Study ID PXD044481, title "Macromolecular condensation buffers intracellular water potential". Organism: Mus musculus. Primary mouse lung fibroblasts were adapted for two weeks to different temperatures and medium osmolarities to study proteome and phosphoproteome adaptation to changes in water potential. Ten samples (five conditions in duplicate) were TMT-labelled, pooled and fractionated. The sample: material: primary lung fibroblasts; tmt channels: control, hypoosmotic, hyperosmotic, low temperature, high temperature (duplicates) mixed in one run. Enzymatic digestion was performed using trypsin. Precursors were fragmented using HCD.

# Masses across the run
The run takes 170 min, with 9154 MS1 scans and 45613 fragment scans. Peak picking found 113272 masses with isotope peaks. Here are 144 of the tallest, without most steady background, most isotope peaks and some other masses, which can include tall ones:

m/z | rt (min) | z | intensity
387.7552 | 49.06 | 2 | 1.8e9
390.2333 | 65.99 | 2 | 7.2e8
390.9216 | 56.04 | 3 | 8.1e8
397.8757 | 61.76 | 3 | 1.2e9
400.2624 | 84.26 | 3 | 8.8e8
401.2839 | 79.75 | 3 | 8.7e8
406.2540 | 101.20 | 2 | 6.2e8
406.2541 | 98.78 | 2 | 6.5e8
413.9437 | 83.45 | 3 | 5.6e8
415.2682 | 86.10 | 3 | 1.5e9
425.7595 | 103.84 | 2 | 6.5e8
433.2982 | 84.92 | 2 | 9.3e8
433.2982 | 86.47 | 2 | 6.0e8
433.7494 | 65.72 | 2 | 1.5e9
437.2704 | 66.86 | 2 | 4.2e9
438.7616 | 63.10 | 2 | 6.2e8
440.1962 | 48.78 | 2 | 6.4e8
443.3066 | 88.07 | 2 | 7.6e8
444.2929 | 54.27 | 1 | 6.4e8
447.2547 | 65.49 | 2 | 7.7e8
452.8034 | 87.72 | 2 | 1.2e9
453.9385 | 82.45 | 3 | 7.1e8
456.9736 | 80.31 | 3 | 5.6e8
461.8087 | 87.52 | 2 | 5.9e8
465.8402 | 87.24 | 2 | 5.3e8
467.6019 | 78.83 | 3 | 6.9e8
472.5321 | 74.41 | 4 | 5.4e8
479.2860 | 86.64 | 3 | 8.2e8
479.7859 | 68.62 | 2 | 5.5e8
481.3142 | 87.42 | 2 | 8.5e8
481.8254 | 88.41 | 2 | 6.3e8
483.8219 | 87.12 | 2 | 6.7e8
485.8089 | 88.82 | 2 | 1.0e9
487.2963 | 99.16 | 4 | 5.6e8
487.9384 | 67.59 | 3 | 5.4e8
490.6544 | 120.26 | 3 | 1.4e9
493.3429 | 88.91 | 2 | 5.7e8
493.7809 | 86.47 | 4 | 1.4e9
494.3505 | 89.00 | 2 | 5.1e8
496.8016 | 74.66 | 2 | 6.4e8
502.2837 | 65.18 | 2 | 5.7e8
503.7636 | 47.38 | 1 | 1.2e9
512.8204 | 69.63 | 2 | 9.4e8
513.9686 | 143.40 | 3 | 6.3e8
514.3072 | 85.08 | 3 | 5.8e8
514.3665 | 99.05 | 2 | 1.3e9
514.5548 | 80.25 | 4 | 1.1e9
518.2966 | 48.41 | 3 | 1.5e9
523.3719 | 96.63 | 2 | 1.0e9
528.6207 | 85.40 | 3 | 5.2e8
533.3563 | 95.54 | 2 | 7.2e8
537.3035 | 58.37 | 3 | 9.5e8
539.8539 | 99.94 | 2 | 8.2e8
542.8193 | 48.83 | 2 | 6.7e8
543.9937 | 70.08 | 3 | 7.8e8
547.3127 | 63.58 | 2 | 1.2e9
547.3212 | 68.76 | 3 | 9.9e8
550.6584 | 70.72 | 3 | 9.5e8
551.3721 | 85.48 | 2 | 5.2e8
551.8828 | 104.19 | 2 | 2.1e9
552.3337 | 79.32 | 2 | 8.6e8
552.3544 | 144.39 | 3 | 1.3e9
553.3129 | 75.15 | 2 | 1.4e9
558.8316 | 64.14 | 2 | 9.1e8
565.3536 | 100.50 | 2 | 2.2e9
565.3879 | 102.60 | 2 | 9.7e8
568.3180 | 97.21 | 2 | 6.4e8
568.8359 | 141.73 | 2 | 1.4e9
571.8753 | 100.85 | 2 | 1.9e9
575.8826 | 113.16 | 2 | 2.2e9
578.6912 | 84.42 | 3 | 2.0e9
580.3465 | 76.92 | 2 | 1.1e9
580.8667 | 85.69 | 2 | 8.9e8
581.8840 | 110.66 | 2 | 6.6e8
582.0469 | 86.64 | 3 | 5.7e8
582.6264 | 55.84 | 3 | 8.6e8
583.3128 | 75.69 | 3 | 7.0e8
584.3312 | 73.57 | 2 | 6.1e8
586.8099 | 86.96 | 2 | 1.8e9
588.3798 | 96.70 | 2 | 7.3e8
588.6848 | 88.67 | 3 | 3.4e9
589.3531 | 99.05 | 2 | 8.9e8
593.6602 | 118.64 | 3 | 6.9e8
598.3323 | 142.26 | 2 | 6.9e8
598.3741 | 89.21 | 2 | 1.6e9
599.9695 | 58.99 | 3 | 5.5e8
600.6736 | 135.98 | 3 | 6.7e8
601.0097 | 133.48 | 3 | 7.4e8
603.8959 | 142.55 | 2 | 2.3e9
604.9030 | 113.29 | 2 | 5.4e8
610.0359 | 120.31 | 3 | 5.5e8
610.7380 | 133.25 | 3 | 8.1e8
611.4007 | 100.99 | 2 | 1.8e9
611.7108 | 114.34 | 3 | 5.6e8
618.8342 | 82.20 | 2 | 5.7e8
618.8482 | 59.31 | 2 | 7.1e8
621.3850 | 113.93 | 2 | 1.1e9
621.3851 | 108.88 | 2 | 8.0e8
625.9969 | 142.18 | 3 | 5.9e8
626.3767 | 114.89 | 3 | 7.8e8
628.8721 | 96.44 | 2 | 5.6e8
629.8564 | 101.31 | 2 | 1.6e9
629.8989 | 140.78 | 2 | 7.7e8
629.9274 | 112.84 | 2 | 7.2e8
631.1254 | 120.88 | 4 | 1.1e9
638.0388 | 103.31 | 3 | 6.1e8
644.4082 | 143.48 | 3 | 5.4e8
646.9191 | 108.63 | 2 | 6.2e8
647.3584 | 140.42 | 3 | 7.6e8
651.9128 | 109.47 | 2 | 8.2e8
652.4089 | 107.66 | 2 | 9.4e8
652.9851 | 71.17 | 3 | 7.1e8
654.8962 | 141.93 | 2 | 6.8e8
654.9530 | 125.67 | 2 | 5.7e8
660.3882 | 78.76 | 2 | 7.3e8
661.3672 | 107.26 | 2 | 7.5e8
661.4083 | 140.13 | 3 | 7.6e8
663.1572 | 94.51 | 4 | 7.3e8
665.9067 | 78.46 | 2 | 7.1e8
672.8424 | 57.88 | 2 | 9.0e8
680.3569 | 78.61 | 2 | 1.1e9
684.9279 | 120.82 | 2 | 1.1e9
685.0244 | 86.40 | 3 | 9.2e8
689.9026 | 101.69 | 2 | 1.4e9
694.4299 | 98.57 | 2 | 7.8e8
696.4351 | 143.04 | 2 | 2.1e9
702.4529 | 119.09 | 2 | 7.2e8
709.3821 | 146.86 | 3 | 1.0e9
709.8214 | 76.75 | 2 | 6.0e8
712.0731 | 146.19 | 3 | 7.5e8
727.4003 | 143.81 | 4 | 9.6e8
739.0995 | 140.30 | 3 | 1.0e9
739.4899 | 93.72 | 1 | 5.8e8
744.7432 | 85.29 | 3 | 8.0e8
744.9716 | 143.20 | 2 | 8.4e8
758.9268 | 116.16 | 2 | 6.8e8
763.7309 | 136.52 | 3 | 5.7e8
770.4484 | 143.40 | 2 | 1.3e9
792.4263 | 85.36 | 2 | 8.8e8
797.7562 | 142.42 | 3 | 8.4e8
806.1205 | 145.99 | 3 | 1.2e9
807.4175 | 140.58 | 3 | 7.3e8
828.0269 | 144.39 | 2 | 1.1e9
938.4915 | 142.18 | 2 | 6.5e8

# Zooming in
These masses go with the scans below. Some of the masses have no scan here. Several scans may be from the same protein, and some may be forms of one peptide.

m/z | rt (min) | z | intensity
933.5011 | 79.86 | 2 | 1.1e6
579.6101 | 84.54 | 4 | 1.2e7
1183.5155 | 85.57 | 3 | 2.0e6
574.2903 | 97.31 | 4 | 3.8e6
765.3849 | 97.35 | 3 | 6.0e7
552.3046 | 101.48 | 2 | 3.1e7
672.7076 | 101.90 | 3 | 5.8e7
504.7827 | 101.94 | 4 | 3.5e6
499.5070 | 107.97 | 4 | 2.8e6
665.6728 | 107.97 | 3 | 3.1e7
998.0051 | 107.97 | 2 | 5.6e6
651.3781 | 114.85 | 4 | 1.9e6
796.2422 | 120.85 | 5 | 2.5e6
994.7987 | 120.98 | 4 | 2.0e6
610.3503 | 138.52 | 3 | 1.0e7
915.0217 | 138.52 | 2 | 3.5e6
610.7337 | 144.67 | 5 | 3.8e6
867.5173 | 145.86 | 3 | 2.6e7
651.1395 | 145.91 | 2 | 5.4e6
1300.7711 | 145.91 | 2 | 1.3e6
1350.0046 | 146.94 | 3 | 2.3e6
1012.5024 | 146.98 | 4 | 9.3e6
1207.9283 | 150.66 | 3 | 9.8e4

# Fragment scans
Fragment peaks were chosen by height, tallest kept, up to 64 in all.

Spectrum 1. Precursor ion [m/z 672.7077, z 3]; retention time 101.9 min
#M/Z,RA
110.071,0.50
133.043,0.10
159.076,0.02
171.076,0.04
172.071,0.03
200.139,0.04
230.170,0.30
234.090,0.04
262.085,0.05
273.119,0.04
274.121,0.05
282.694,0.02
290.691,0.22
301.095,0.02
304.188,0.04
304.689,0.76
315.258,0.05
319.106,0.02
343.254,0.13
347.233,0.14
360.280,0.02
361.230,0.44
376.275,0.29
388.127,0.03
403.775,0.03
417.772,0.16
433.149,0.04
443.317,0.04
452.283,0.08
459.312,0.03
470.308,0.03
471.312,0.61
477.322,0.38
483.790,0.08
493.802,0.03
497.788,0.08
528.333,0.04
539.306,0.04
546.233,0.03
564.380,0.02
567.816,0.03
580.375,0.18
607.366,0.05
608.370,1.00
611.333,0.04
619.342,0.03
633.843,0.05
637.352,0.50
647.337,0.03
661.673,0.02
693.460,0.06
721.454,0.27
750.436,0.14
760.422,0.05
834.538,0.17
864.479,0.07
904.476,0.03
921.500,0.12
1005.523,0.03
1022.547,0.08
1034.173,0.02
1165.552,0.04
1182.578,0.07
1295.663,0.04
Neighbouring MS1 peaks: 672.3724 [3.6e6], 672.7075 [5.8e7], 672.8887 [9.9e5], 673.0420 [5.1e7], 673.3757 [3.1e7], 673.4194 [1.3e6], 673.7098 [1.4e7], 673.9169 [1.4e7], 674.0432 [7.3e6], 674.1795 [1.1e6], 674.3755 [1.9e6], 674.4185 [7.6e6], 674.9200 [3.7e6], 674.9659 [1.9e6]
Annotation: 376.275 = y1 | 477.322 = y2 | 637.352 = y3 | 750.436 = y4 | 864.479 = y5 | 921.500 = y6 | 1022.547 = y7 | 1182.578 = y8 | 1295.663 = y9 | 343.254 = b1 | 471.312 = b2 | 608.370 = b3 | 304.689 = b3^2+ | 721.454 = b4 | 361.230 = b4^2+ | 834.538 = b5 | 417.772 = b5^2+ | 497.788 = b6^2+ | 633.843 = b9^2+ | 459.312 = y2-H2O | 619.342 = y3-H2O | 904.476 = y6-NH3 | 1005.523 = y7-NH3 | 1165.552 = y8-NH3 | 539.306 = b7-H2O^2+ | 567.816 = b8-H2O^2+ | 315.258 = a1 | 443.317 = a2 | 580.375 = a3 | 693.460 = a4 | 159.076 = int. TG | 172.071 = int. GN | 234.090 = int. C[Carbamidomethyl]T-CO | 262.085 = int. C[Carbamidomethyl]T | 273.119 = int. TGN | 274.121 = int. LC[Carbamidomethyl] | 301.095 = int. C[Carbamidomethyl]TG-H2O | 319.106 = int. C[Carbamidomethyl]TG | 433.149 = int. C[Carbamidomethyl]TGN | 110.071 = Imm-H | 133.043 = Imm-C(cam) | 230.170 = tag ion
Matches:
- [TMT6plex]-IQHILC[Carbamidomethyl]TGNLC[Carbamidomethyl]TK[TMT6plex] [confident]
Source protein: Vacuolar protein sorting-associated protein 29 (Vps29, Q9QZ88)

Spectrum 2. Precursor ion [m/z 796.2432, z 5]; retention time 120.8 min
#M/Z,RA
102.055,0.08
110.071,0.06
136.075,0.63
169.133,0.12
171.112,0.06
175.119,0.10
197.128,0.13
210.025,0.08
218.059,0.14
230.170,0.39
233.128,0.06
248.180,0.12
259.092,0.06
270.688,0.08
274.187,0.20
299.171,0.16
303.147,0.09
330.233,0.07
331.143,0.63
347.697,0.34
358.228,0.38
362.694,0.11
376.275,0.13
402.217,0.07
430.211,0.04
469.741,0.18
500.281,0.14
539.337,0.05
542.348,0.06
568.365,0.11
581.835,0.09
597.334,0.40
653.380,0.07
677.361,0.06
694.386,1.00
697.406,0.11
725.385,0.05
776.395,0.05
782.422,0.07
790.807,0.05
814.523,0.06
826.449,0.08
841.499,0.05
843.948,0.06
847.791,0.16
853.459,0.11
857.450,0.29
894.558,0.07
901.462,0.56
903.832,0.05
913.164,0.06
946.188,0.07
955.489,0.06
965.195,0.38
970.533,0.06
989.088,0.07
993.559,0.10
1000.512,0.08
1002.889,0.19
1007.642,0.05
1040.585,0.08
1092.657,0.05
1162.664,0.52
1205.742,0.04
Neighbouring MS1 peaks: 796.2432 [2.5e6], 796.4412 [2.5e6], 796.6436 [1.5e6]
Annotation: 175.119 = y1 | 274.187 = y2 | 500.281 = y4 | 597.334 = y5 | 299.171 = y5^2+ | 694.386 = y6 | 347.697 = y6^2+ | 857.450 = y7 | 970.533 = y8 | 989.088 = y16^2+ | 358.228 = b1 | 568.365 = b3 | 697.406 = b4 | 826.449 = b5 | 955.489 = b6 | 843.948 = b11^2+ | 901.462 = b12^2+ | 1000.512 = b14^2+ | 847.791 = b17^3+ | 913.164 = b19^3+ | 946.188 = b20^3+ | 965.195 = b21^3+ | 1002.889 = b22^3+ | 1040.585 = b23^3+ | 677.361 = y6-NH3 | 330.233 = a1 | 169.133 = int. PV-CO | 171.112 = int. GI | 197.128 = int. PV | 259.092 = int. EE | 542.348 = int. PSK[TMT6plex] | 102.055 = Imm-E | 136.075 = Imm-Y | 230.170 = tag ion
Matches:
- [TMT6plex]-QPIEEEASSK[TMT6plex]EDPTPSK[TMT6plex]PVVGIIYPPPEVR with an M+1 precursor [confident]
Source protein: Splicing factor 3A subunit 1 (Sf3a1, Q8K4Z5)

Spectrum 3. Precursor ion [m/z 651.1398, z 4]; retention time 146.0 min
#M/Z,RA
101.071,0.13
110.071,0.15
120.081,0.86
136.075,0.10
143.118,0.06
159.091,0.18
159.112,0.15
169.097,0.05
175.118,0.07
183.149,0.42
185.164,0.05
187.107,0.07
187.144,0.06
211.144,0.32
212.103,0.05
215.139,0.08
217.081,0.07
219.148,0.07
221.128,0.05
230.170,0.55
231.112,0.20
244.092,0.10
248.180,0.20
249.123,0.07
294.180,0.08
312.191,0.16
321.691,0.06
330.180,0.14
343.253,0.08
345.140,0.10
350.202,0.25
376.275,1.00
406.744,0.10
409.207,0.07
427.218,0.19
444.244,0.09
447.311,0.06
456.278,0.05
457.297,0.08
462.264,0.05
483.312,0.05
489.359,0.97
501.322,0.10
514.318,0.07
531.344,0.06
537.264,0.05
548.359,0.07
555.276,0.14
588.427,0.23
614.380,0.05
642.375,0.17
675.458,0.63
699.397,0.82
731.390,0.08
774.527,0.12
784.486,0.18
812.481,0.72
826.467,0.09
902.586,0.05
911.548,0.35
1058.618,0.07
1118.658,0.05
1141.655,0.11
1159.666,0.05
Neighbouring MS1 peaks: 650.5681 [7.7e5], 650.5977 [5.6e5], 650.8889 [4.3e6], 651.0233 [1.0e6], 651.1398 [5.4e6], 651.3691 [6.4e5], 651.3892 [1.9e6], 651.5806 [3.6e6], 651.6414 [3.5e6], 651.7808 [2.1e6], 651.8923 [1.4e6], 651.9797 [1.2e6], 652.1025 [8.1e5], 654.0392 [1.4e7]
Annotation: 376.275 = y1 | 489.359 = y2 | 588.427 = y3 | 675.458 = y4 | 774.527 = y5 | 902.586 = y6 | 1118.658 = y8 | 343.253 = b1 | 457.297 = b2 | 514.318 = b3 | 642.375 = b4 | 699.397 = b5 | 812.481 = b6 | 911.548 = b7 | 1058.618 = b8 | 1159.666 = b9 | 1141.655 = b9-H2O | 614.380 = a4 | 784.486 = a6 | 159.112 = int. VS-CO | 169.097 = int. VS-H2O | 183.149 = int. LP-CO | 187.107 = int. VS | 187.144 = int. TL-CO | 211.144 = int. LP | 215.139 = int. TL | 217.081 = int. TD | 221.128 = int. FT-CO | 231.112 = int. FT-H2O | 244.092 = int. DQ | 249.123 = int. FT | 294.180 = int. TLP-H2O | 312.191 = int. TLP | 345.140 = int. TDQ | 427.218 = int. PLTD | 555.276 = int. PLTDQ | 101.071 = Imm-Q | 120.081 = Imm-F | 230.170 = tag ion
Matches:
- [TMT6plex]-LNGQGLVFTLPLTDQVSVIK[TMT6plex] with an M+1 precursor [confident]
Source protein: Splicing factor 3A subunit 1 (Sf3a1, Q8K4Z5)

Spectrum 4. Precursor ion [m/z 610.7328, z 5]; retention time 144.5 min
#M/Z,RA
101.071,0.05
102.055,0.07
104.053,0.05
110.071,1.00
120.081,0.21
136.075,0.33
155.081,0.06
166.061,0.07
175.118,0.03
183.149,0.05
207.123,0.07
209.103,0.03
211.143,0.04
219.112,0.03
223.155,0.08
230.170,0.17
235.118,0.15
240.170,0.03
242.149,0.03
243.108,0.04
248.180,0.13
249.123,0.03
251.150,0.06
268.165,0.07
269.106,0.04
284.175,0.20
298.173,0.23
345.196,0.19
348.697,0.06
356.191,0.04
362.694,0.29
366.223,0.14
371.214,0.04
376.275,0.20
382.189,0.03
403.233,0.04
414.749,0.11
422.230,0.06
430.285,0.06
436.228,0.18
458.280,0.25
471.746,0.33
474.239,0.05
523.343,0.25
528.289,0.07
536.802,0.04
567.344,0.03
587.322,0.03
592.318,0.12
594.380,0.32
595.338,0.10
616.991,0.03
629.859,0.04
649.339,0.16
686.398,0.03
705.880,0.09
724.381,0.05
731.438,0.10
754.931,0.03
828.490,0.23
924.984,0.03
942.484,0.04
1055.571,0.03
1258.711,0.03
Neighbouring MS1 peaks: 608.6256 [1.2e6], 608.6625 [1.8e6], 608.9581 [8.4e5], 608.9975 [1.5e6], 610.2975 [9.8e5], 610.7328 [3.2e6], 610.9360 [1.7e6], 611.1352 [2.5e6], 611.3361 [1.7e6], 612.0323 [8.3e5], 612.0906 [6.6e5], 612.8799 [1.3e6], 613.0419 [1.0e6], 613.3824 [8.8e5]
Annotation: 376.275 = y1 | 523.343 = y2 | 594.380 = y3 | 731.438 = y4 | 366.223 = y4^2+ | 828.490 = y5 | 414.749 = y5^2+ | 1258.711 = y9 | 629.859 = y9^2+ | 686.398 = y10^2+ | 754.931 = y11^2+ | 345.196 = b1 | 458.280 = b2 | 595.338 = b3 | 298.173 = b3^2+ | 724.381 = b4 | 362.694 = b4^2+ | 436.228 = b5^2+ | 942.484 = b6 | 471.746 = b6^2+ | 1055.571 = b7 | 528.289 = b7^2+ | 592.318 = b8^2+ | 649.339 = b9^2+ | 705.880 = b10^2+ | 924.984 = b14^2+ | 616.991 = b14^3+ | 430.285 = a2 | 567.344 = a3 | 155.081 = int. GP | 183.149 = int. PL-CO | 207.123 = int. PH-CO | 209.103 = int. HA | 211.143 = int. PL | 219.112 = int. FA | 223.155 = int. LH-CO | 235.118 = int. PH | 242.149 = int. LQ | 243.108 = int. QN | 251.150 = int. LH | 268.165 = int. IGP | 269.106 = int. MH | 356.191 = int. LQN | 382.189 = int. LMH | 101.071 = Imm-Q | 102.055 = Imm-E | 104.053 = Imm-M | 110.071 = Imm-H | 120.081 = Imm-F | 136.075 = Imm-Y | 230.170 = tag ion
Matches:
- [TMT6plex]-DLHEFALQNLMHIGPLYPHAFK[TMT6plex] [confident]
Source protein: HEAT repeat-containing protein 5B (Heatr5b, Q8C547)

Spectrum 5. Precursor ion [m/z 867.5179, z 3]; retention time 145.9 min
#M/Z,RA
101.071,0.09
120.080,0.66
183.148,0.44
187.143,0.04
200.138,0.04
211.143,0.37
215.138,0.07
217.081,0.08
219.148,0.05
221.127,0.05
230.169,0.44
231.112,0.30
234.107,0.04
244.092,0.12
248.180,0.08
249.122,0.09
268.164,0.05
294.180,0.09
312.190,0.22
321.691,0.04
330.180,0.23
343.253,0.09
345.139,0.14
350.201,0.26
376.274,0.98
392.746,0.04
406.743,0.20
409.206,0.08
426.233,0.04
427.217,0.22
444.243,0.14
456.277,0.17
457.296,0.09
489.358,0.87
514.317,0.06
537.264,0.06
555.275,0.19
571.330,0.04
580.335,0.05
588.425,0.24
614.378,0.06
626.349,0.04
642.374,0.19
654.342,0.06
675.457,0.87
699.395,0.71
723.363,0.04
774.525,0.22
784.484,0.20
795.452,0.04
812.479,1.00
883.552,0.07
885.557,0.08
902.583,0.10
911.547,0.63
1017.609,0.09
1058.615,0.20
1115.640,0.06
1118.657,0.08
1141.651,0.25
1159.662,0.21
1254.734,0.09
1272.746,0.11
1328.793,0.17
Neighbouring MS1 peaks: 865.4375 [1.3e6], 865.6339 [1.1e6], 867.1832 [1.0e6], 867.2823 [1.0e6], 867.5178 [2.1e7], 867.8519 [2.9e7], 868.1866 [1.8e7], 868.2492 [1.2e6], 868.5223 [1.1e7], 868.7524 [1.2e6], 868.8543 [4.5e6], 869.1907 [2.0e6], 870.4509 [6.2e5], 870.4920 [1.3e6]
Annotation: 376.274 = y1 | 489.358 = y2 | 588.425 = y3 | 675.457 = y4 | 774.525 = y5 | 902.583 = y6 | 1017.609 = y7 | 1118.657 = y8 | 1328.793 = y10 | 343.253 = b1 | 457.296 = b2 | 514.317 = b3 | 642.374 = b4 | 699.395 = b5 | 812.479 = b6 | 911.547 = b7 | 1058.615 = b8 | 1159.662 = b9 | 1272.746 = b10 | 885.557 = y6-NH3 | 795.452 = b6-NH3 | 1141.651 = b9-H2O | 1254.734 = b10-H2O | 614.378 = a4 | 784.484 = a6 | 883.552 = a7 | 183.148 = int. LP-CO | 187.143 = int. TL-CO | 211.143 = int. LP | 215.138 = int. TL | 217.081 = int. TD | 221.127 = int. FT-CO | 231.112 = int. FT-H2O | 244.092 = int. DQ | 249.122 = int. FT | 294.180 = int. TLP-H2O | 312.190 = int. TLP | 345.139 = int. TDQ | 427.217 = int. PLTD | 555.275 = int. PLTDQ | 654.342 = int. PLTDQV | 101.071 = Imm-Q | 120.080 = Imm-F | 230.169 = tag ion
Matches:
- [TMT6plex]-LNGQGLVFTLPLTDQVSVIK[TMT6plex] [confident]
Source protein: Splicing factor 3A subunit 1 (Sf3a1, Q8K4Z5)

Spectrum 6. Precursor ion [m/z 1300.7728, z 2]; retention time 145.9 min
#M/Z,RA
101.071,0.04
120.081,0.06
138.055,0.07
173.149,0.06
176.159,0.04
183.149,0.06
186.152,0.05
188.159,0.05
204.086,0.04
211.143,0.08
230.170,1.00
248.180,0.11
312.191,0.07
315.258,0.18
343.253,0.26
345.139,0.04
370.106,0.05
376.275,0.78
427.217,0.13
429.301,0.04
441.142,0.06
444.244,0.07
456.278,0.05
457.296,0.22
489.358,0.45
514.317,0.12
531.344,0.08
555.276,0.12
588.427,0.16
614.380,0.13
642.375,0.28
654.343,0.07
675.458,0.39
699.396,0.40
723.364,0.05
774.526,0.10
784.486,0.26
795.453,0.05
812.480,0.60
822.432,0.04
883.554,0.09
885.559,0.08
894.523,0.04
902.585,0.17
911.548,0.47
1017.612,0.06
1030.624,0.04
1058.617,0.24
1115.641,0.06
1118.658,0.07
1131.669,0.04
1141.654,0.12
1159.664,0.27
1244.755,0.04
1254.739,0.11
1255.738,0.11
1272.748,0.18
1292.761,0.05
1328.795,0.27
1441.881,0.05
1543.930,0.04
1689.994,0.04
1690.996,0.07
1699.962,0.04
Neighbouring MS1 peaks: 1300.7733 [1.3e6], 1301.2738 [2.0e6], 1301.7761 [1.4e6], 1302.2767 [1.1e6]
The same neutral mass as scan 5, in a different charge state and at about the same time. The peaks in common include scan 5's y2, y3, y4, y5, y6, y7, y8 and y10.
Annotation: 376.275 = y1 | 489.358 = y2 | 588.427 = y3 | 675.458 = y4 | 774.526 = y5 | 902.585 = y6 | 1017.612 = y7 | 1118.658 = y8 | 1328.795 = y10 | 1441.881 = y11 | 1689.994 = y13 | 343.253 = b1 | 457.296 = b2 | 514.317 = b3 | 642.375 = b4 | 699.396 = b5 | 812.480 = b6 | 911.548 = b7 | 1058.617 = b8 | 1159.664 = b9 | 1272.748 = b10 | 885.559 = y6-NH3 | 795.453 = b6-NH3 | 894.523 = b7-NH3 | 1141.654 = b9-H2O | 1254.739 = b10-H2O | 315.258 = a1 | 429.301 = a2 | 614.380 = a4 | 784.486 = a6 | 883.554 = a7 | 1030.624 = a8 | 1131.669 = a9 | 1244.755 = a10 | 183.149 = int. LP-CO | 211.143 = int. LP | 312.191 = int. TLP | 345.139 = int. TDQ | 427.217 = int. PLTD | 555.276 = int. PLTDQ | 654.343 = int. PLTDQV | 101.071 = Imm-Q | 120.081 = Imm-F | 230.170 = tag ion | 1255.738 = b10-H2O 13C | 1690.996 = y13 13C
Matches:
- [TMT6plex]-LNGQGLVFTLPLTDQVSVIK[TMT6plex] [confident]
Source protein: Splicing factor 3A subunit 1 (Sf3a1, Q8K4Z5)

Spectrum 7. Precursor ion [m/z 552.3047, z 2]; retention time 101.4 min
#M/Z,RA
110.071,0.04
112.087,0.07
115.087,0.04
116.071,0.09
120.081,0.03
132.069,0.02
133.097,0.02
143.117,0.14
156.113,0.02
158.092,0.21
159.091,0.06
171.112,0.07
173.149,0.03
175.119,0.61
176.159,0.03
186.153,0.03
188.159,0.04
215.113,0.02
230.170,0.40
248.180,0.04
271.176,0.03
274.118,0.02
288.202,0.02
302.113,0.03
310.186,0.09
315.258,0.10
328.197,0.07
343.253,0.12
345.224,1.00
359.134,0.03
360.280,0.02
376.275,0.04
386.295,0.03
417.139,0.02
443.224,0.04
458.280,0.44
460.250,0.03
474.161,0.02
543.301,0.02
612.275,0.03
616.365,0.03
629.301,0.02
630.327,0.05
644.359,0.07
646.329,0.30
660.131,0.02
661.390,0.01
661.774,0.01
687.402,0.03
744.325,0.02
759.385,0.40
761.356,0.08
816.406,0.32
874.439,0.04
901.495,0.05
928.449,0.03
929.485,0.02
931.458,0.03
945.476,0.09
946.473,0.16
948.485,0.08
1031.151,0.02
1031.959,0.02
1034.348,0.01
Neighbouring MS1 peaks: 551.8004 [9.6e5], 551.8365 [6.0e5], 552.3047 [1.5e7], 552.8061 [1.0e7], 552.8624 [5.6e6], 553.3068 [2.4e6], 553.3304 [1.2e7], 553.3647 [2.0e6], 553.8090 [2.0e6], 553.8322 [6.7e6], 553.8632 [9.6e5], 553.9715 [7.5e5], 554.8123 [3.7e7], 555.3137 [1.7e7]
Annotation: 175.119 = y1 | 288.202 = y2 | 345.224 = y3 | 460.250 = y4 | 646.329 = y5 | 761.356 = y6 | 343.253 = b1 | 458.280 = b2 | 644.359 = b3 | 759.385 = b4 | 816.406 = b5 | 929.485 = b6 | 158.092 = y1-NH3 | 271.176 = y2-NH3 | 328.197 = y3-NH3 | 443.224 = y4-NH3 | 629.301 = y5-NH3 | 744.325 = y6-NH3 | 315.258 = a1 | 616.365 = a3 | 901.495 = a6 | 543.301 = parent-H2O^2+ | 143.117 = int. GI-CO | 171.112 = int. GI | 274.118 = int. DW-CO | 302.113 = int. DW | 359.134 = int. WDG | 417.139 = int. DWD | 474.161 = int. DWDG | 112.087 = Imm-R-NH3 | 159.091 = Imm-W | 230.170 = tag ion
Matches:
- [TMT6plex]-LDWDGIR [confident]
Source protein: Lysophosphatidylcholine acyltransferase 2 (Lpcat2, Q8BYI6)

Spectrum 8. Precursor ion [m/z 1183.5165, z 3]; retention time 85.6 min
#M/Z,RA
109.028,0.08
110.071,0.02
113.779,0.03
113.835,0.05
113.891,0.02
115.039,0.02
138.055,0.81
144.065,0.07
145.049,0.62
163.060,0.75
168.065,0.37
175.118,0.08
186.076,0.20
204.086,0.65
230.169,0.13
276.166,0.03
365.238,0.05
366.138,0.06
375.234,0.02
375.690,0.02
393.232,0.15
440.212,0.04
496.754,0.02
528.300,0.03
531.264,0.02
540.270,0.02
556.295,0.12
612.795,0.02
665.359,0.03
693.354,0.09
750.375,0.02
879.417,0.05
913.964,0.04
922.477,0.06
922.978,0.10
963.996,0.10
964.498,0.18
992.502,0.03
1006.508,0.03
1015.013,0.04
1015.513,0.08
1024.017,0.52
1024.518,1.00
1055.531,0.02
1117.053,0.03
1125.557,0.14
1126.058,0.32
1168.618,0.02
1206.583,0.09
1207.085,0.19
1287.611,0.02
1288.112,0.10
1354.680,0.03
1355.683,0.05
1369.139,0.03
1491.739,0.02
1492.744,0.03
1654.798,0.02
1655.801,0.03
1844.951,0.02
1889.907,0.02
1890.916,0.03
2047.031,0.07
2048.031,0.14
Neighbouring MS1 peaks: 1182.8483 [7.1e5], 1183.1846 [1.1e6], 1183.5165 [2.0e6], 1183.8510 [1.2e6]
Annotation: 175.118 = y1 | 276.166 = y2 | 375.234 = y3 | 393.232 = b1 | 556.295 = b2 | 693.354 = b3 | 750.375 = b4 | 375.690 = b4^2+ | 879.417 = b5 | 440.212 = b5^2+ | 992.502 = b6 | 496.754 = b6^2+ | 540.270 = b7^2+ | 1355.683 = b9 | 531.264 = b7-H2O^2+ | 612.795 = b8-H2O^2+ | 365.238 = a1 | 528.300 = a2 | 665.359 = a3 | 138.055 = oxonium HexNAc fragment | 144.065 = oxonium HexNAc fragment | 168.065 = oxonium HexNAc-2H2O | 186.076 = oxonium HexNAc-H2O | 204.086 = oxonium HexNAc | 366.138 = oxonium HexHexNAc | 922.477 = Y0^2+ | 1024.017 = Y1^2+ | 1125.557 = Y2^2+ | 1206.583 = Y3^2+ | 1287.611 = Y4^2+ | 2047.031 = Y1 | 110.071 = Imm-H | 230.169 = tag ion | 922.978 = Y0^2+ 13C | 1024.518 = Y1^2+ 13C | 1126.058 = Y2^2+ 13C | 1207.085 = Y3^2+ 13C | 1288.112 = Y4^2+ 13C | 2048.031 = Y1 13C
Matches:
- [TMT6plex]-YYHGELSYLN[Glycan:HexNAc2Hex8]VTR with an M+2 precursor [probable]
Source protein: Cathepsin D (Ctsd, P18242)

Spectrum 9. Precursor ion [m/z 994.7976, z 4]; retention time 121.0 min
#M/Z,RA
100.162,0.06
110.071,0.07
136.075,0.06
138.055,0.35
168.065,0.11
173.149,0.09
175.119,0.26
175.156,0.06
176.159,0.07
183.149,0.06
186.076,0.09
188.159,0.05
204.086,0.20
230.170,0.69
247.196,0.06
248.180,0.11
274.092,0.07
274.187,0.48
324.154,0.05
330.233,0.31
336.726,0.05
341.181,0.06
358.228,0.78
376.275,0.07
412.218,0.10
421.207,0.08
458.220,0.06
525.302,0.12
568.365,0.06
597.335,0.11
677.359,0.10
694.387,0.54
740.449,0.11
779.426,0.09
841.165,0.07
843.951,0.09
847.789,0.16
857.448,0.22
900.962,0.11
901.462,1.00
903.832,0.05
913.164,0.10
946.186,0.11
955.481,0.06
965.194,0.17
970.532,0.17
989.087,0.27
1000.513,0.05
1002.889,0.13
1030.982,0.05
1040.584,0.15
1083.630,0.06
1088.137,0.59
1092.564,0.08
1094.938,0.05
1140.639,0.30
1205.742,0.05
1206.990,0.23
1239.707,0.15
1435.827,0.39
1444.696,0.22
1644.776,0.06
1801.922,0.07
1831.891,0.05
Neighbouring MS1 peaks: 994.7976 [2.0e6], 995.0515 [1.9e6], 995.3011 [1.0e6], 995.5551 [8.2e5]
Annotation: 175.119 = y1 | 274.187 = y2 | 597.335 = y5 | 694.387 = y6 | 857.448 = y7 | 970.532 = y8 | 1140.639 = y10 | 1239.707 = y11 | 1435.827 = y13 | 989.087 = y16^2+ | 1088.137 = y18^2+ | 1206.990 = y29^3+ | 358.228 = b1 | 568.365 = b3 | 779.426 = b10^2+ | 843.951 = b11^2+ | 1801.922 = b12 | 901.462 = b12^2+ | 1000.513 = b14^2+ | 1092.564 = b16^2+ | 847.789 = b17^3+ | 913.164 = b19^3+ | 946.186 = b20^3+ | 965.194 = b21^3+ | 1002.889 = b22^3+ | 1040.584 = b23^3+ | 1094.938 = b24^3+ | 677.359 = y6-NH3 | 330.233 = a1 | 324.154 = int. PPE | 421.207 = int. PPPE | 740.449 = int. PTPSK[TMT6plex] | 136.075 = Imm-Y | 230.170 = tag ion
Matches:
- [TMT6plex]-QPIEEEASSK[TMT6plex]EDPTPSK[TMT6plex]PVVGIIYPPPEVR [confident]
Source protein: Splicing factor 3A subunit 1 (Sf3a1, Q8K4Z5)

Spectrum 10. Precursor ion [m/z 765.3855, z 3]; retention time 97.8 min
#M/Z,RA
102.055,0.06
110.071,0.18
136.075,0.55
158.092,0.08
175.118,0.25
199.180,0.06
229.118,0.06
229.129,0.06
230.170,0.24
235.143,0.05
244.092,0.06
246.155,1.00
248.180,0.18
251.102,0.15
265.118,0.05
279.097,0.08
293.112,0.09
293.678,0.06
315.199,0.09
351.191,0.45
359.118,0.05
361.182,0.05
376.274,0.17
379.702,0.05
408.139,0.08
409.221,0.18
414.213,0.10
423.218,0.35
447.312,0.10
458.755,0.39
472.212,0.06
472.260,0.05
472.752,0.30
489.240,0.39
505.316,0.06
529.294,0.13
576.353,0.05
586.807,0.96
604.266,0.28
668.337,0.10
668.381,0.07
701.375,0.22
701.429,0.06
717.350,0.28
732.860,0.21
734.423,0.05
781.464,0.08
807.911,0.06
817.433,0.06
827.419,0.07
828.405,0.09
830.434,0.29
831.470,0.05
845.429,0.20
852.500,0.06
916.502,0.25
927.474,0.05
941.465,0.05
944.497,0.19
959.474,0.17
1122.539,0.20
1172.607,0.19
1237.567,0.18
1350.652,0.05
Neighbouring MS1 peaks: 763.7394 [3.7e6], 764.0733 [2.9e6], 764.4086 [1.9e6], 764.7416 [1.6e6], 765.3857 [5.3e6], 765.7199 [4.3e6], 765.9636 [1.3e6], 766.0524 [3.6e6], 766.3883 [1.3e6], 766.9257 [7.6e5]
Annotation: 175.118 = y1 | 246.155 = y2 | 361.182 = y3 | 489.240 = y4 | 604.266 = y5 | 717.350 = y6 | 830.434 = y7 | 959.474 = y8 | 1122.539 = y9 | 1237.567 = y10 | 1350.652 = y11 | 293.678 = b3^2+ | 701.375 = b4 | 351.191 = b4^2+ | 379.702 = b5^2+ | 845.429 = b6 | 423.218 = b6^2+ | 944.497 = b7 | 472.752 = b7^2+ | 529.294 = b8^2+ | 1172.607 = b9 | 586.807 = b9^2+ | 668.337 = b10^2+ | 732.860 = b11^2+ | 158.092 = y1-NH3 | 229.129 = y2-NH3 | 472.212 = y4-NH3 | 941.465 = y8-H2O | 827.419 = b6-H2O | 828.405 = b6-NH3 | 414.213 = b6-H2O^2+ | 927.474 = b7-NH3 | 817.433 = a6 | 916.502 = a7 | 229.118 = int. ID | 244.092 = int. DQ | 251.102 = int. DY-CO | 265.118 = int. YE-CO | 279.097 = int. DY | 293.112 = int. YE | 359.118 = int. DQD | 408.139 = int. DYE | 102.055 = Imm-E | 136.075 = Imm-Y | 230.170 = tag ion
Matches:
- [TMT6plex]-RAEDGSVIDYELIDQDAR [confident]
Source protein: Annexin A2 (Anxa2, P07356)

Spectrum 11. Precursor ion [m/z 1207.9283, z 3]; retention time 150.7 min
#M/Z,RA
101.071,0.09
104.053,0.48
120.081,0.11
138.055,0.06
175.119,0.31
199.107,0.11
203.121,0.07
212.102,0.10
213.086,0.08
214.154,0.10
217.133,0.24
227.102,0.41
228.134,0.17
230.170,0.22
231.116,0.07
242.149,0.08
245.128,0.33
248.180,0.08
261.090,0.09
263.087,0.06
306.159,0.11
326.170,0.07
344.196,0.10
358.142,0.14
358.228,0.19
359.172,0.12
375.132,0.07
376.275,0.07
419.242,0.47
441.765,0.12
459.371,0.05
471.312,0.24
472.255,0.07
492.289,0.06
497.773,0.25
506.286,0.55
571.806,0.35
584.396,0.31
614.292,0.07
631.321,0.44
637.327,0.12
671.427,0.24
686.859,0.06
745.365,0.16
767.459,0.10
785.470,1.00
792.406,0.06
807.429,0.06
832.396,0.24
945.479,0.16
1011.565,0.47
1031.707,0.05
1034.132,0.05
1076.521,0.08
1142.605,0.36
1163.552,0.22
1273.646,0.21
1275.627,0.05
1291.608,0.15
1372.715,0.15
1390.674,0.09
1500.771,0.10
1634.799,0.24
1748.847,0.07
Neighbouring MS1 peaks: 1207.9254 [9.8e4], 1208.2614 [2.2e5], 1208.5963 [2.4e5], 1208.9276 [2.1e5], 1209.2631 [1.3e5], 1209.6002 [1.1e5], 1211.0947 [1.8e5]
Annotation: 175.119 = y1 | 306.159 = y2 | 419.242 = y3 | 631.321 = y5 | 745.365 = y6 | 832.396 = y7 | 945.479 = y8 | 1076.521 = y9 | 1163.552 = y10 | 1291.608 = y11 | 1390.674 = y12 | 1634.799 = y14 | 1748.847 = y15 | 358.228 = b1 | 471.312 = b2 | 584.396 = b3 | 671.427 = b4 | 785.470 = b5 | 1011.565 = b7 | 1142.605 = b8 | 1273.646 = b9 | 1372.715 = b10 | 1500.771 = b11 | 614.292 = y5-NH3 | 767.459 = b5-H2O | 199.107 = int. PE-CO | 203.121 = int. MV-CO | 212.102 = int. NP | 213.086 = int. PD | 214.154 = int. QI-CO | 217.133 = int. PF-CO | 227.102 = int. PE | 228.134 = int. VQ | 231.116 = int. MV | 242.149 = int. QI | 245.128 = int. PF | 261.090 = int. EM | 263.087 = int. MM | 326.170 = int. PDL | 344.196 = int. PFV | 358.142 = int. PEM | 359.172 = int. MVQ | 375.132 = int. MEN | 472.255 = int. MVQI | 101.071 = Imm-Q | 104.053 = Imm-M | 120.081 = Imm-F | 230.170 = tag ion
Matches:
- [TMT6plex]-QLLSNPEMMVQIMENPFVQSMLSNPDLMR [confident]
Source protein: Ubiquilin-1 (Ubqln1, Q8R317)

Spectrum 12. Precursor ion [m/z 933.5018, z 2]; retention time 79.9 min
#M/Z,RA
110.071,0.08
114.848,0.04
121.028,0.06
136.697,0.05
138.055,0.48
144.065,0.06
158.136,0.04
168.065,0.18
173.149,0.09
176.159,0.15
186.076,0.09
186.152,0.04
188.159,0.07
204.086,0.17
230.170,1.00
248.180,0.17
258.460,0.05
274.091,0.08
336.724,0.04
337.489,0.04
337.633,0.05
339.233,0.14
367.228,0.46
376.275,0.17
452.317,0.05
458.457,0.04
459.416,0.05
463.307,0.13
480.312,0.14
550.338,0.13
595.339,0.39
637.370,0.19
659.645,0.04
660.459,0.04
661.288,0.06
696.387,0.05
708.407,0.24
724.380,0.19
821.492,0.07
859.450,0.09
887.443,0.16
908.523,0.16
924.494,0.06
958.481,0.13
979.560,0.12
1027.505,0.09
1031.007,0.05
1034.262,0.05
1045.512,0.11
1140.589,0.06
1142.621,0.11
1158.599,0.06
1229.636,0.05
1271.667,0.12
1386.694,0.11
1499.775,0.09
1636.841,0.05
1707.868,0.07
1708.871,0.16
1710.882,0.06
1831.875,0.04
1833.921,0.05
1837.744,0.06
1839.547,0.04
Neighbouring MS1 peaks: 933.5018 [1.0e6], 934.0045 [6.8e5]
Annotation: 376.275 = y1 | 463.307 = y2 | 550.338 = y3 | 637.370 = y4 | 708.407 = y5 | 821.492 = y6 | 908.523 = y7 | 979.560 = y8 | 1142.621 = y9 | 1271.667 = y10 | 1386.694 = y11 | 1499.775 = y12 | 367.228 = b1 | 480.312 = b2 | 595.339 = b3 | 724.380 = b4 | 887.443 = b5 | 958.481 = b6 | 1045.512 = b7 | 1158.599 = b8 | 1229.636 = b9 | 1027.505 = b7-H2O | 1140.589 = b8-H2O | 339.233 = a1 | 452.317 = a2 | 696.387 = a4 | 859.450 = a5 | 924.494 = parent-H2O^2+ | 110.071 = Imm-H | 230.170 = tag ion
Matches:
- [TMT6plex]-HLDEYASIASSSK[TMT6plex] [confident]
Source protein: Lysophosphatidylcholine acyltransferase 2 (Lpcat2, Q8BYI6)

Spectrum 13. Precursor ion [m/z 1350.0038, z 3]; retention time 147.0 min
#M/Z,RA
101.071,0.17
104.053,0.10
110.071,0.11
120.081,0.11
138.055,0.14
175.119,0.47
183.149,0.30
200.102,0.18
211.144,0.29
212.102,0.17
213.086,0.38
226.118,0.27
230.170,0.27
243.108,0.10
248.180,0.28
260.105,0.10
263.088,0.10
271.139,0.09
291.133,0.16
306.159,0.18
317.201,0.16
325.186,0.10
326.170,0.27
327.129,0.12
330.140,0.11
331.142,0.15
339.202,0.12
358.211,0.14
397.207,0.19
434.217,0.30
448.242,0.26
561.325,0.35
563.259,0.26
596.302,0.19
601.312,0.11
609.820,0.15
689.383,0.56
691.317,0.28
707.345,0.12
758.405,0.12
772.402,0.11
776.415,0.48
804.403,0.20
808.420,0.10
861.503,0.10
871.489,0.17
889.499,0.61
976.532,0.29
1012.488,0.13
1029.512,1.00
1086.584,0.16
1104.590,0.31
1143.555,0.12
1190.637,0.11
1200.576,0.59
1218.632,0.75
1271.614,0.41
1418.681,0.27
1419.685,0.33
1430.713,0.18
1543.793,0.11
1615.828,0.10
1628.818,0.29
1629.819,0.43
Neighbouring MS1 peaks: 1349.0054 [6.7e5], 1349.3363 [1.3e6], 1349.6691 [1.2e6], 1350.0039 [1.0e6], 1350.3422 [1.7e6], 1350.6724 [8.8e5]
Annotation: 175.119 = y1 | 306.159 = y2 | 434.217 = y3 | 563.259 = y4 | 691.317 = y5 | 804.403 = y6 | 1029.512 = y8 | 1143.555 = y9 | 1200.576 = y10 | 1271.614 = y11 | 1418.681 = y12 | 1628.818 = y14 | 317.201 = b1 | 448.242 = b2 | 561.325 = b3 | 689.383 = b4 | 776.415 = b5 | 889.499 = b6 | 976.532 = b7 | 1104.590 = b8 | 1218.632 = b9 | 1430.713 = b11 | 1543.793 = b12 | 1012.488 = y8-NH3 | 758.405 = b5-H2O | 871.489 = b6-H2O | 1086.584 = b8-H2O | 861.503 = a6 | 1190.637 = a9 | 183.149 = int. PL-CO | 200.102 = int. AQ | 211.144 = int. PL | 212.102 = int. NP | 213.086 = int. PD | 226.118 = int. PQ | 243.108 = int. QN | 260.105 = int. QM | 263.088 = int. MM | 271.139 = int. AAQ | 325.186 = int. NPL | 326.170 = int. PDL | 327.129 = int. NPD | 330.140 = int. SQN | 331.142 = int. AQM | 339.202 = int. PQL | 358.211 = int. PLF | 397.207 = int. PDLA | 596.302 = int. PQLQE | 101.071 = Imm-Q | 104.053 = Imm-M | 120.081 = Imm-F | 230.170 = tag ion | 1419.685 = y12 13C | 1629.819 = y14 13C
Matches:
- [TMT6plex]-SMLQSLSQNPDLAAQMMLNNPLFAGNPQLQEQMR with an M+3 precursor [probable]
Source protein: Ubiquilin-1 (Ubqln1, Q8R317)

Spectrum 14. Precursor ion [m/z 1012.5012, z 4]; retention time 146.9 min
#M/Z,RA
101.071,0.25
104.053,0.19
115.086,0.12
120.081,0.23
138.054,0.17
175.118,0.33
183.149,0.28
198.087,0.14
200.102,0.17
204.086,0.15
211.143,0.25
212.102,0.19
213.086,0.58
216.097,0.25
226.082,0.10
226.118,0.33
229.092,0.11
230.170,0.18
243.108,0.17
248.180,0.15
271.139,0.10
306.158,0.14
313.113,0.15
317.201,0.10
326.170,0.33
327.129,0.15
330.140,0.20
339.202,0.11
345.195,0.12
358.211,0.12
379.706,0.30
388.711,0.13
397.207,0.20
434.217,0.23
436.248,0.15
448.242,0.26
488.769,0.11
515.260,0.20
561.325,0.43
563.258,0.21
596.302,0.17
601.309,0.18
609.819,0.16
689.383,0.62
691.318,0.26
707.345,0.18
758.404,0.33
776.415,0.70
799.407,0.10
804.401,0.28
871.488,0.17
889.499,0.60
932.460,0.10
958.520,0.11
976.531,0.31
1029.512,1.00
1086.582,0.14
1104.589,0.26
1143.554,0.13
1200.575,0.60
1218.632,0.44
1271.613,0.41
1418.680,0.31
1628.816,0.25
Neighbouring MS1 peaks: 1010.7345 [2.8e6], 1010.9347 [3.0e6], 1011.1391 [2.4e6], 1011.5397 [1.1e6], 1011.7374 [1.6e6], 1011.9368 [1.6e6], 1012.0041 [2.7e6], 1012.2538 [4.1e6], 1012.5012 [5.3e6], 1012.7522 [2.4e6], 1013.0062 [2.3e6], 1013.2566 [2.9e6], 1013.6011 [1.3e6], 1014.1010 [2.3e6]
Annotation: 175.118 = y1 | 306.158 = y2 | 434.217 = y3 | 563.258 = y4 | 691.318 = y5 | 804.401 = y6 | 932.460 = y7 | 1029.512 = y8 | 515.260 = y8^2+ | 1143.554 = y9 | 1200.575 = y10 | 1271.613 = y11 | 1418.680 = y12 | 1628.816 = y14 | 317.201 = b1 | 448.242 = b2 | 561.325 = b3 | 689.383 = b4 | 776.415 = b5 | 889.499 = b6 | 976.531 = b7 | 1104.589 = b8 | 1218.632 = b9 | 758.404 = b5-H2O | 871.488 = b6-H2O | 958.520 = b7-H2O | 1086.582 = b8-H2O | 183.149 = int. PL-CO | 198.087 = int. QS-H2O | 200.102 = int. AQ | 211.143 = int. PL | 212.102 = int. NP | 213.086 = int. PD | 216.097 = int. QS | 226.118 = int. PQ | 229.092 = int. NN | 243.108 = int. QN | 271.139 = int. AAQ | 326.170 = int. PDL | 327.129 = int. NPD | 330.140 = int. SQN | 339.202 = int. PQL | 358.211 = int. PLF | 397.207 = int. PDLA | 596.302 = int. PQLQE | 101.071 = Imm-Q | 104.053 = Imm-M | 120.081 = Imm-F | 230.170 = tag ion
Matches:
- [TMT6plex]-SMLQSLSQNPDLAAQMMLNNPLFAGNPQLQEQMR with an M+2 precursor [possible]
- [TMT6plex]-SMLQSLSQNPDLAAQMMLNN[Deamidated]PLFAGNPQLQEQMR with an M+1 precursor [unlikely]
- [TMT6plex]-SMLQSLSQNPDLAAQMMLN[Deamidated]NPLFAGNPQLQEQMR with an M+1 precursor [unlikely]
- [TMT6plex]-SMLQSLSQNPDLAAQ[Deamidated]MMLNNPLFAGNPQLQEQMR with an M+1 precursor [unlikely]
Source protein: Ubiquilin-1 (Ubqln1, Q8R317)

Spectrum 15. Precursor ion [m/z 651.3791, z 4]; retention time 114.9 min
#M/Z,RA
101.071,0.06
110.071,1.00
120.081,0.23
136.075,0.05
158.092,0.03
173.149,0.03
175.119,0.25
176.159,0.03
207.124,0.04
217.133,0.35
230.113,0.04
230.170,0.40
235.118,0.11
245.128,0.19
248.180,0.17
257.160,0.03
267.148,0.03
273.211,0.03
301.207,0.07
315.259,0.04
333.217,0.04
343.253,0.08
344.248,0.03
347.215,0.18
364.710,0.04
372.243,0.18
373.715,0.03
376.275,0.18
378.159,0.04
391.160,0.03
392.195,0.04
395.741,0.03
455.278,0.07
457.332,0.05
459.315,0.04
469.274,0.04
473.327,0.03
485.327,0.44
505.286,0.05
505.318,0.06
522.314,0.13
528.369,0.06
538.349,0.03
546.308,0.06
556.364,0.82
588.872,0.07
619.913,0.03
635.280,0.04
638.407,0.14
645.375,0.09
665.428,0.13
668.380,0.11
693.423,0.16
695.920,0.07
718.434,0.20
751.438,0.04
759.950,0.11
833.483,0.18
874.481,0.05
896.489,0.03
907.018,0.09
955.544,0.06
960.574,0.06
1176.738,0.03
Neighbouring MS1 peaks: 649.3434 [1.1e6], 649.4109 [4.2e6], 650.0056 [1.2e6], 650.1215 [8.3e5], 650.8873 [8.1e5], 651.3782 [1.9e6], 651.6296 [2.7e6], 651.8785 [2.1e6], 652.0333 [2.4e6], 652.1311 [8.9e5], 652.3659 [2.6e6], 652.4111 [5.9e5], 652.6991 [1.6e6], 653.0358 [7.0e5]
Annotation: 175.119 = y1 | 522.314 = y4 | 718.434 = y6 | 538.349 = y7^2+ | 1176.738 = y8 | 588.872 = y8^2+ | 638.407 = y9^2+ | 695.920 = y10^2+ | 759.950 = y11^2+ | 833.483 = y12^2+ | 907.018 = y13^2+ | 955.544 = y14^2+ | 301.207 = b1 | 372.243 = b2 | 485.327 = b3 | 556.364 = b4 | 693.423 = b5 | 347.215 = b5^2+ | 395.741 = b6^2+ | 469.274 = b7^2+ | 158.092 = y1-NH3 | 505.286 = y4-NH3 | 751.438 = y11-NH3^2+ | 273.211 = a1 | 344.248 = a2 | 457.332 = a3 | 528.369 = a4 | 665.428 = a5 | 207.124 = int. HP-CO | 217.133 = int. PF-CO | 235.118 = int. HP | 245.128 = int. PF | 391.160 = int. FQD | 392.195 = int. PFF | 459.315 = int. TK[TMT6plex] | 635.280 = int. PFFQD | 101.071 = Imm-Q | 110.071 = Imm-H | 120.081 = Imm-F | 230.170 = tag ion
Matches:
- [TMT6plex]-AALAHPFFQDVTK[TMT6plex]PVPHLR [confident]
Source protein: Cyclin-dependent kinase 2 (Cdk2, P97377)
Apparently also in the isolation window: [TMT6plex]-TASGVTQLADIYEK[TMT6plex], 3+, precursor 652.03. Ions: 376.275 = y1 | 505.318 = y2 | 546.308 = b4 | 645.375 = b5 | 668.380 = y3 | 874.481 = b7 | 896.489 = y5

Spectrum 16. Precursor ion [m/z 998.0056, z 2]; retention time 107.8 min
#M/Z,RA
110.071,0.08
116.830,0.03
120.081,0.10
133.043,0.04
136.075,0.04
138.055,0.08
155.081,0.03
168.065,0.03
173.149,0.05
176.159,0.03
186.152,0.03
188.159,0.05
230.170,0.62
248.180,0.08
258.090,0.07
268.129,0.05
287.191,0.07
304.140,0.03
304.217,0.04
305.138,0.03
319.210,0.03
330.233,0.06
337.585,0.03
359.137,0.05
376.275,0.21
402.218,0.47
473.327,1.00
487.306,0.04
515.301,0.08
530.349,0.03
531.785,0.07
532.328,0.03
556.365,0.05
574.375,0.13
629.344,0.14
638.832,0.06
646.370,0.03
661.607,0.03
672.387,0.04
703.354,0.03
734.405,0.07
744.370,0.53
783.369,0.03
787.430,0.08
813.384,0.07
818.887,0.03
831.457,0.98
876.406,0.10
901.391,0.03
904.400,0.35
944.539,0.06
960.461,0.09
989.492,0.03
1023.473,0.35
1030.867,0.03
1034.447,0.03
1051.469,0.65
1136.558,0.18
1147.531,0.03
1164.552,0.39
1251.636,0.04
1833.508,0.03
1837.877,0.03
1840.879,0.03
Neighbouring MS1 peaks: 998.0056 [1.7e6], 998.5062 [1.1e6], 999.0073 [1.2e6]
Annotation: 376.275 = y1 | 473.327 = y2 | 574.375 = y3 | 734.405 = y4 | 831.457 = y5 | 944.539 = y6 | 1251.636 = y8 | 287.191 = b1 | 402.218 = b2 | 515.301 = b3 | 629.344 = b4 | 744.370 = b5 | 904.400 = b6 | 1051.469 = b7 | 1164.552 = b8 | 556.365 = y3-H2O | 1034.447 = b7-NH3 | 1147.531 = b8-NH3 | 487.306 = a3 | 876.406 = a6 | 1023.473 = a7 | 1136.558 = a8 | 989.492 = parent-NH3^2+ | 258.090 = int. PC[Carbamidomethyl] | 359.137 = int. PC[Carbamidomethyl]T | 120.081 = Imm-F | 133.043 = Imm-C(cam) | 230.170 = tag ion
Matches:
- [TMT6plex]-GDLNDC[Carbamidomethyl]FIPC[Carbamidomethyl]TPK[TMT6plex] [confident]
Source protein: C-1-tetrahydrofolate synthase, cytoplasmic (Mthfd1, Q922D8)

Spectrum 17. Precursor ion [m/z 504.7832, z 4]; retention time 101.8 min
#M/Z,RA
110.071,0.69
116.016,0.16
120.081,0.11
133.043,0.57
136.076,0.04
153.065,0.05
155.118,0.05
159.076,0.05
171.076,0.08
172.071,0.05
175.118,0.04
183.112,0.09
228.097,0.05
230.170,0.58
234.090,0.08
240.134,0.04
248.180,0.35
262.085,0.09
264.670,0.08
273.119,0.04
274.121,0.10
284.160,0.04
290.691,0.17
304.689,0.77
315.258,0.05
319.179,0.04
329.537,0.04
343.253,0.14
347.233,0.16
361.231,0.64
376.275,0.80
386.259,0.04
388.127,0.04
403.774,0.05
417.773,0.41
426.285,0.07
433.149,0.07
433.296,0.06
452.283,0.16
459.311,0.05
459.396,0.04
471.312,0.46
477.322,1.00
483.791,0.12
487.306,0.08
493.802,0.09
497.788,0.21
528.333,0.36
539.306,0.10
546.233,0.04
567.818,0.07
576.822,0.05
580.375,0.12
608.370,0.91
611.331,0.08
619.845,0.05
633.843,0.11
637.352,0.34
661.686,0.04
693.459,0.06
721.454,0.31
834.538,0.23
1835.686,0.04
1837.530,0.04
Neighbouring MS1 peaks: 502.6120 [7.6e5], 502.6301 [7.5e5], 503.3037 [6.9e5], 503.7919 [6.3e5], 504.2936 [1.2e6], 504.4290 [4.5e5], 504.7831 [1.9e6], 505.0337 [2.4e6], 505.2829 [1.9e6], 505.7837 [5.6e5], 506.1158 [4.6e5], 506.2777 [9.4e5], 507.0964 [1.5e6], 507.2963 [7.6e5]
Same neutral mass as scan 1, in a different charge state and at about the same time. Recurring here: scan 1's b4^2+, b5, b5^2+, b6^2+, b9^2+, y1, y2 and y3.
Annotation: 376.275 = y1 | 477.322 = y2 | 637.352 = y3 | 319.179 = y3^2+ | 343.253 = b1 | 471.312 = b2 | 608.370 = b3 | 304.689 = b3^2+ | 721.454 = b4 | 361.231 = b4^2+ | 834.538 = b5 | 417.773 = b5^2+ | 497.788 = b6^2+ | 576.822 = b8^2+ | 633.843 = b9^2+ | 459.311 = y2-H2O | 539.306 = b7-H2O^2+ | 567.818 = b8-H2O^2+ | 315.258 = a1 | 580.375 = a3 | 693.459 = a4 | 159.076 = int. TG | 172.071 = int. GN | 234.090 = int. C[Carbamidomethyl]T-CO | 262.085 = int. C[Carbamidomethyl]T | 273.119 = int. TGN | 274.121 = int. LC[Carbamidomethyl] | 433.149 = int. C[Carbamidomethyl]TGN | 110.071 = Imm-H | 133.043 = Imm-C(cam) | 230.170 = tag ion
Matches:
- [TMT6plex]-IQHILC[Carbamidomethyl]TGNLC[Carbamidomethyl]TK[TMT6plex] [confident]
Source protein: Vacuolar protein sorting-associated protein 29 (Vps29, Q9QZ88)

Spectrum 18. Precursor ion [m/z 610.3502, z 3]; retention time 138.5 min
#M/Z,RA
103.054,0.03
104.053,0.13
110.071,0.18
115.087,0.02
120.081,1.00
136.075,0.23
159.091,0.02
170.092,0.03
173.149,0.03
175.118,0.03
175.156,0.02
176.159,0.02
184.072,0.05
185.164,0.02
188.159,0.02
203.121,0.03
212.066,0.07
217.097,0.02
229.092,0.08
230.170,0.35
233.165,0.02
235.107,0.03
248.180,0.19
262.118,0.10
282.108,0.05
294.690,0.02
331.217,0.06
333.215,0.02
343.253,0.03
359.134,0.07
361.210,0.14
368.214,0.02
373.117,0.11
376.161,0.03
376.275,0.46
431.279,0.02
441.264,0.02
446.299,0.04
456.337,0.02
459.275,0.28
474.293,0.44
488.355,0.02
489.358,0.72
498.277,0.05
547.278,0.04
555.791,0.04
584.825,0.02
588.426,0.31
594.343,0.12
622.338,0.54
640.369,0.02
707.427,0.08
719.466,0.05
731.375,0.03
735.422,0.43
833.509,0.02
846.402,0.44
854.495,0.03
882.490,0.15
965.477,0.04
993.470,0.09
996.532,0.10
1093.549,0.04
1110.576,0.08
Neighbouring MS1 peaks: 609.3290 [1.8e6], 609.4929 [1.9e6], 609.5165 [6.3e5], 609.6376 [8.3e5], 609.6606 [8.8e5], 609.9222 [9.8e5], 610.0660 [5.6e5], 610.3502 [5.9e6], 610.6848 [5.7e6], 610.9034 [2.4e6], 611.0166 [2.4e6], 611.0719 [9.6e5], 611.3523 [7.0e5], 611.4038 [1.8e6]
Annotation: 376.275 = y1 | 489.358 = y2 | 588.426 = y3 | 719.466 = y4 | 833.509 = y5 | 331.217 = b1 | 459.275 = b2 | 622.338 = b3 | 735.422 = b4 | 882.490 = b5 | 996.532 = b6 | 1110.576 = b7 | 441.264 = b2-H2O | 1093.549 = b7-NH3 | 431.279 = a2 | 594.343 = a3 | 707.427 = a4 | 854.495 = a5 | 229.092 = int. NN | 262.118 = int. FN | 376.161 = int. FNN | 104.053 = Imm-M | 120.081 = Imm-F | 136.075 = Imm-Y | 230.170 = tag ion
Matches:
- [TMT6plex]-TQYIFNNMVLK[TMT6plex] [confident]
Source protein: Alpha-mannosidase 2 (Man2a1, P27046)

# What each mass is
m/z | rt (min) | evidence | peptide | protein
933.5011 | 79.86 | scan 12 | [TMT6plex]-HLDEYASIASSSK[TMT6plex] | Lpcat2
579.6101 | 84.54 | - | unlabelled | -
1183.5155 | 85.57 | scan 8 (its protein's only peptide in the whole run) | [TMT6plex]-YYHGELSYLN[Glycan:HexNAc2Hex8]VTR with an M+2 precursor | Ctsd (rests on one peptide)
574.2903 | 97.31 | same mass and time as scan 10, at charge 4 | [TMT6plex]-RAEDGSVIDYELIDQDAR | Anxa2
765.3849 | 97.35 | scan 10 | [TMT6plex]-RAEDGSVIDYELIDQDAR | Anxa2
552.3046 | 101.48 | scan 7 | [TMT6plex]-LDWDGIR | Lpcat2
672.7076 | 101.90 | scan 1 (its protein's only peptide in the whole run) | [TMT6plex]-IQHILC[Carbamidomethyl]TGNLC[Carbamidomethyl]TK[TMT6plex] | Vps29 (rests on one peptide)
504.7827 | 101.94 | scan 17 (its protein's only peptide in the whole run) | [TMT6plex]-IQHILC[Carbamidomethyl]TGNLC[Carbamidomethyl]TK[TMT6plex] | Vps29 (rests on one peptide)
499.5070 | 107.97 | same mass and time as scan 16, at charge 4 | [TMT6plex]-GDLNDC[Carbamidomethyl]FIPC[Carbamidomethyl]TPK[TMT6plex] | Mthfd1
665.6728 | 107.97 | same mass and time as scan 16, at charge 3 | [TMT6plex]-GDLNDC[Carbamidomethyl]FIPC[Carbamidomethyl]TPK[TMT6plex] | Mthfd1
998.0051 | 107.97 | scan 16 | [TMT6plex]-GDLNDC[Carbamidomethyl]FIPC[Carbamidomethyl]TPK[TMT6plex] | Mthfd1
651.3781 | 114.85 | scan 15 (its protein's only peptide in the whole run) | [TMT6plex]-AALAHPFFQDVTK[TMT6plex]PVPHLR | Cdk2 (rests on one peptide)
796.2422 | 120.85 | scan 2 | [TMT6plex]-QPIEEEASSK[TMT6plex]EDPTPSK[TMT6plex]PVVGIIYPPPEVR with an M+1 precursor | Sf3a1
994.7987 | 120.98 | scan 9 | [TMT6plex]-QPIEEEASSK[TMT6plex]EDPTPSK[TMT6plex]PVVGIIYPPPEVR | Sf3a1
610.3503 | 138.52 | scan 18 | [TMT6plex]-TQYIFNNMVLK[TMT6plex] | Man2a1
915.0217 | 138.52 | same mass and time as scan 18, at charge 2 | [TMT6plex]-TQYIFNNMVLK[TMT6plex] | Man2a1
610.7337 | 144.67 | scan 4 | [TMT6plex]-DLHEFALQNLMHIGPLYPHAFK[TMT6plex] | Heatr5b
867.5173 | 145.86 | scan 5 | [TMT6plex]-LNGQGLVFTLPLTDQVSVIK[TMT6plex] | Sf3a1
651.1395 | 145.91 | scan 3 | [TMT6plex]-LNGQGLVFTLPLTDQVSVIK[TMT6plex] with an M+1 precursor | Sf3a1
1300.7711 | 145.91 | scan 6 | [TMT6plex]-LNGQGLVFTLPLTDQVSVIK[TMT6plex] | Sf3a1
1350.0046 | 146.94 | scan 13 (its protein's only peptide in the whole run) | [TMT6plex]-SMLQSLSQNPDLAAQMMLNNPLFAGNPQLQEQMR with an M+3 precursor | Ubqln1 (rests on one peptide)
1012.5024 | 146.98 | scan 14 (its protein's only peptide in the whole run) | [TMT6plex]-SMLQSLSQNPDLAAQMMLNNPLFAGNPQLQEQMR with an M+2 precursor (uncertain) | Ubqln1 (rests on one peptide)
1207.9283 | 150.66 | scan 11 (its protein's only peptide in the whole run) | [TMT6plex]-QLLSNPEMMVQIMENPFVQSMLSNPDLMR | Ubqln1 (rests on one peptide)

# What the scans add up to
- Scans 2, 3, 5, 6 and 9: 2 peptides of Splicing factor 3A subunit 1 (Sf3a1, Q8K4Z5). These scans cover residues 21-50 and 720-739 of its 791 residues.
- Scans 7 and 12: 2 peptides of Lysophosphatidylcholine acyltransferase 2 (Lpcat2, Q8BYI6). These scans cover residues 355-361 and 363-375 of its 544 residues.
- Scans 11, 13 and 14: 2 peptides of Ubiquilin-1 (Ubqln1, Q8R317). These scans cover residues 169-197 and 396-429 of its 582 residues.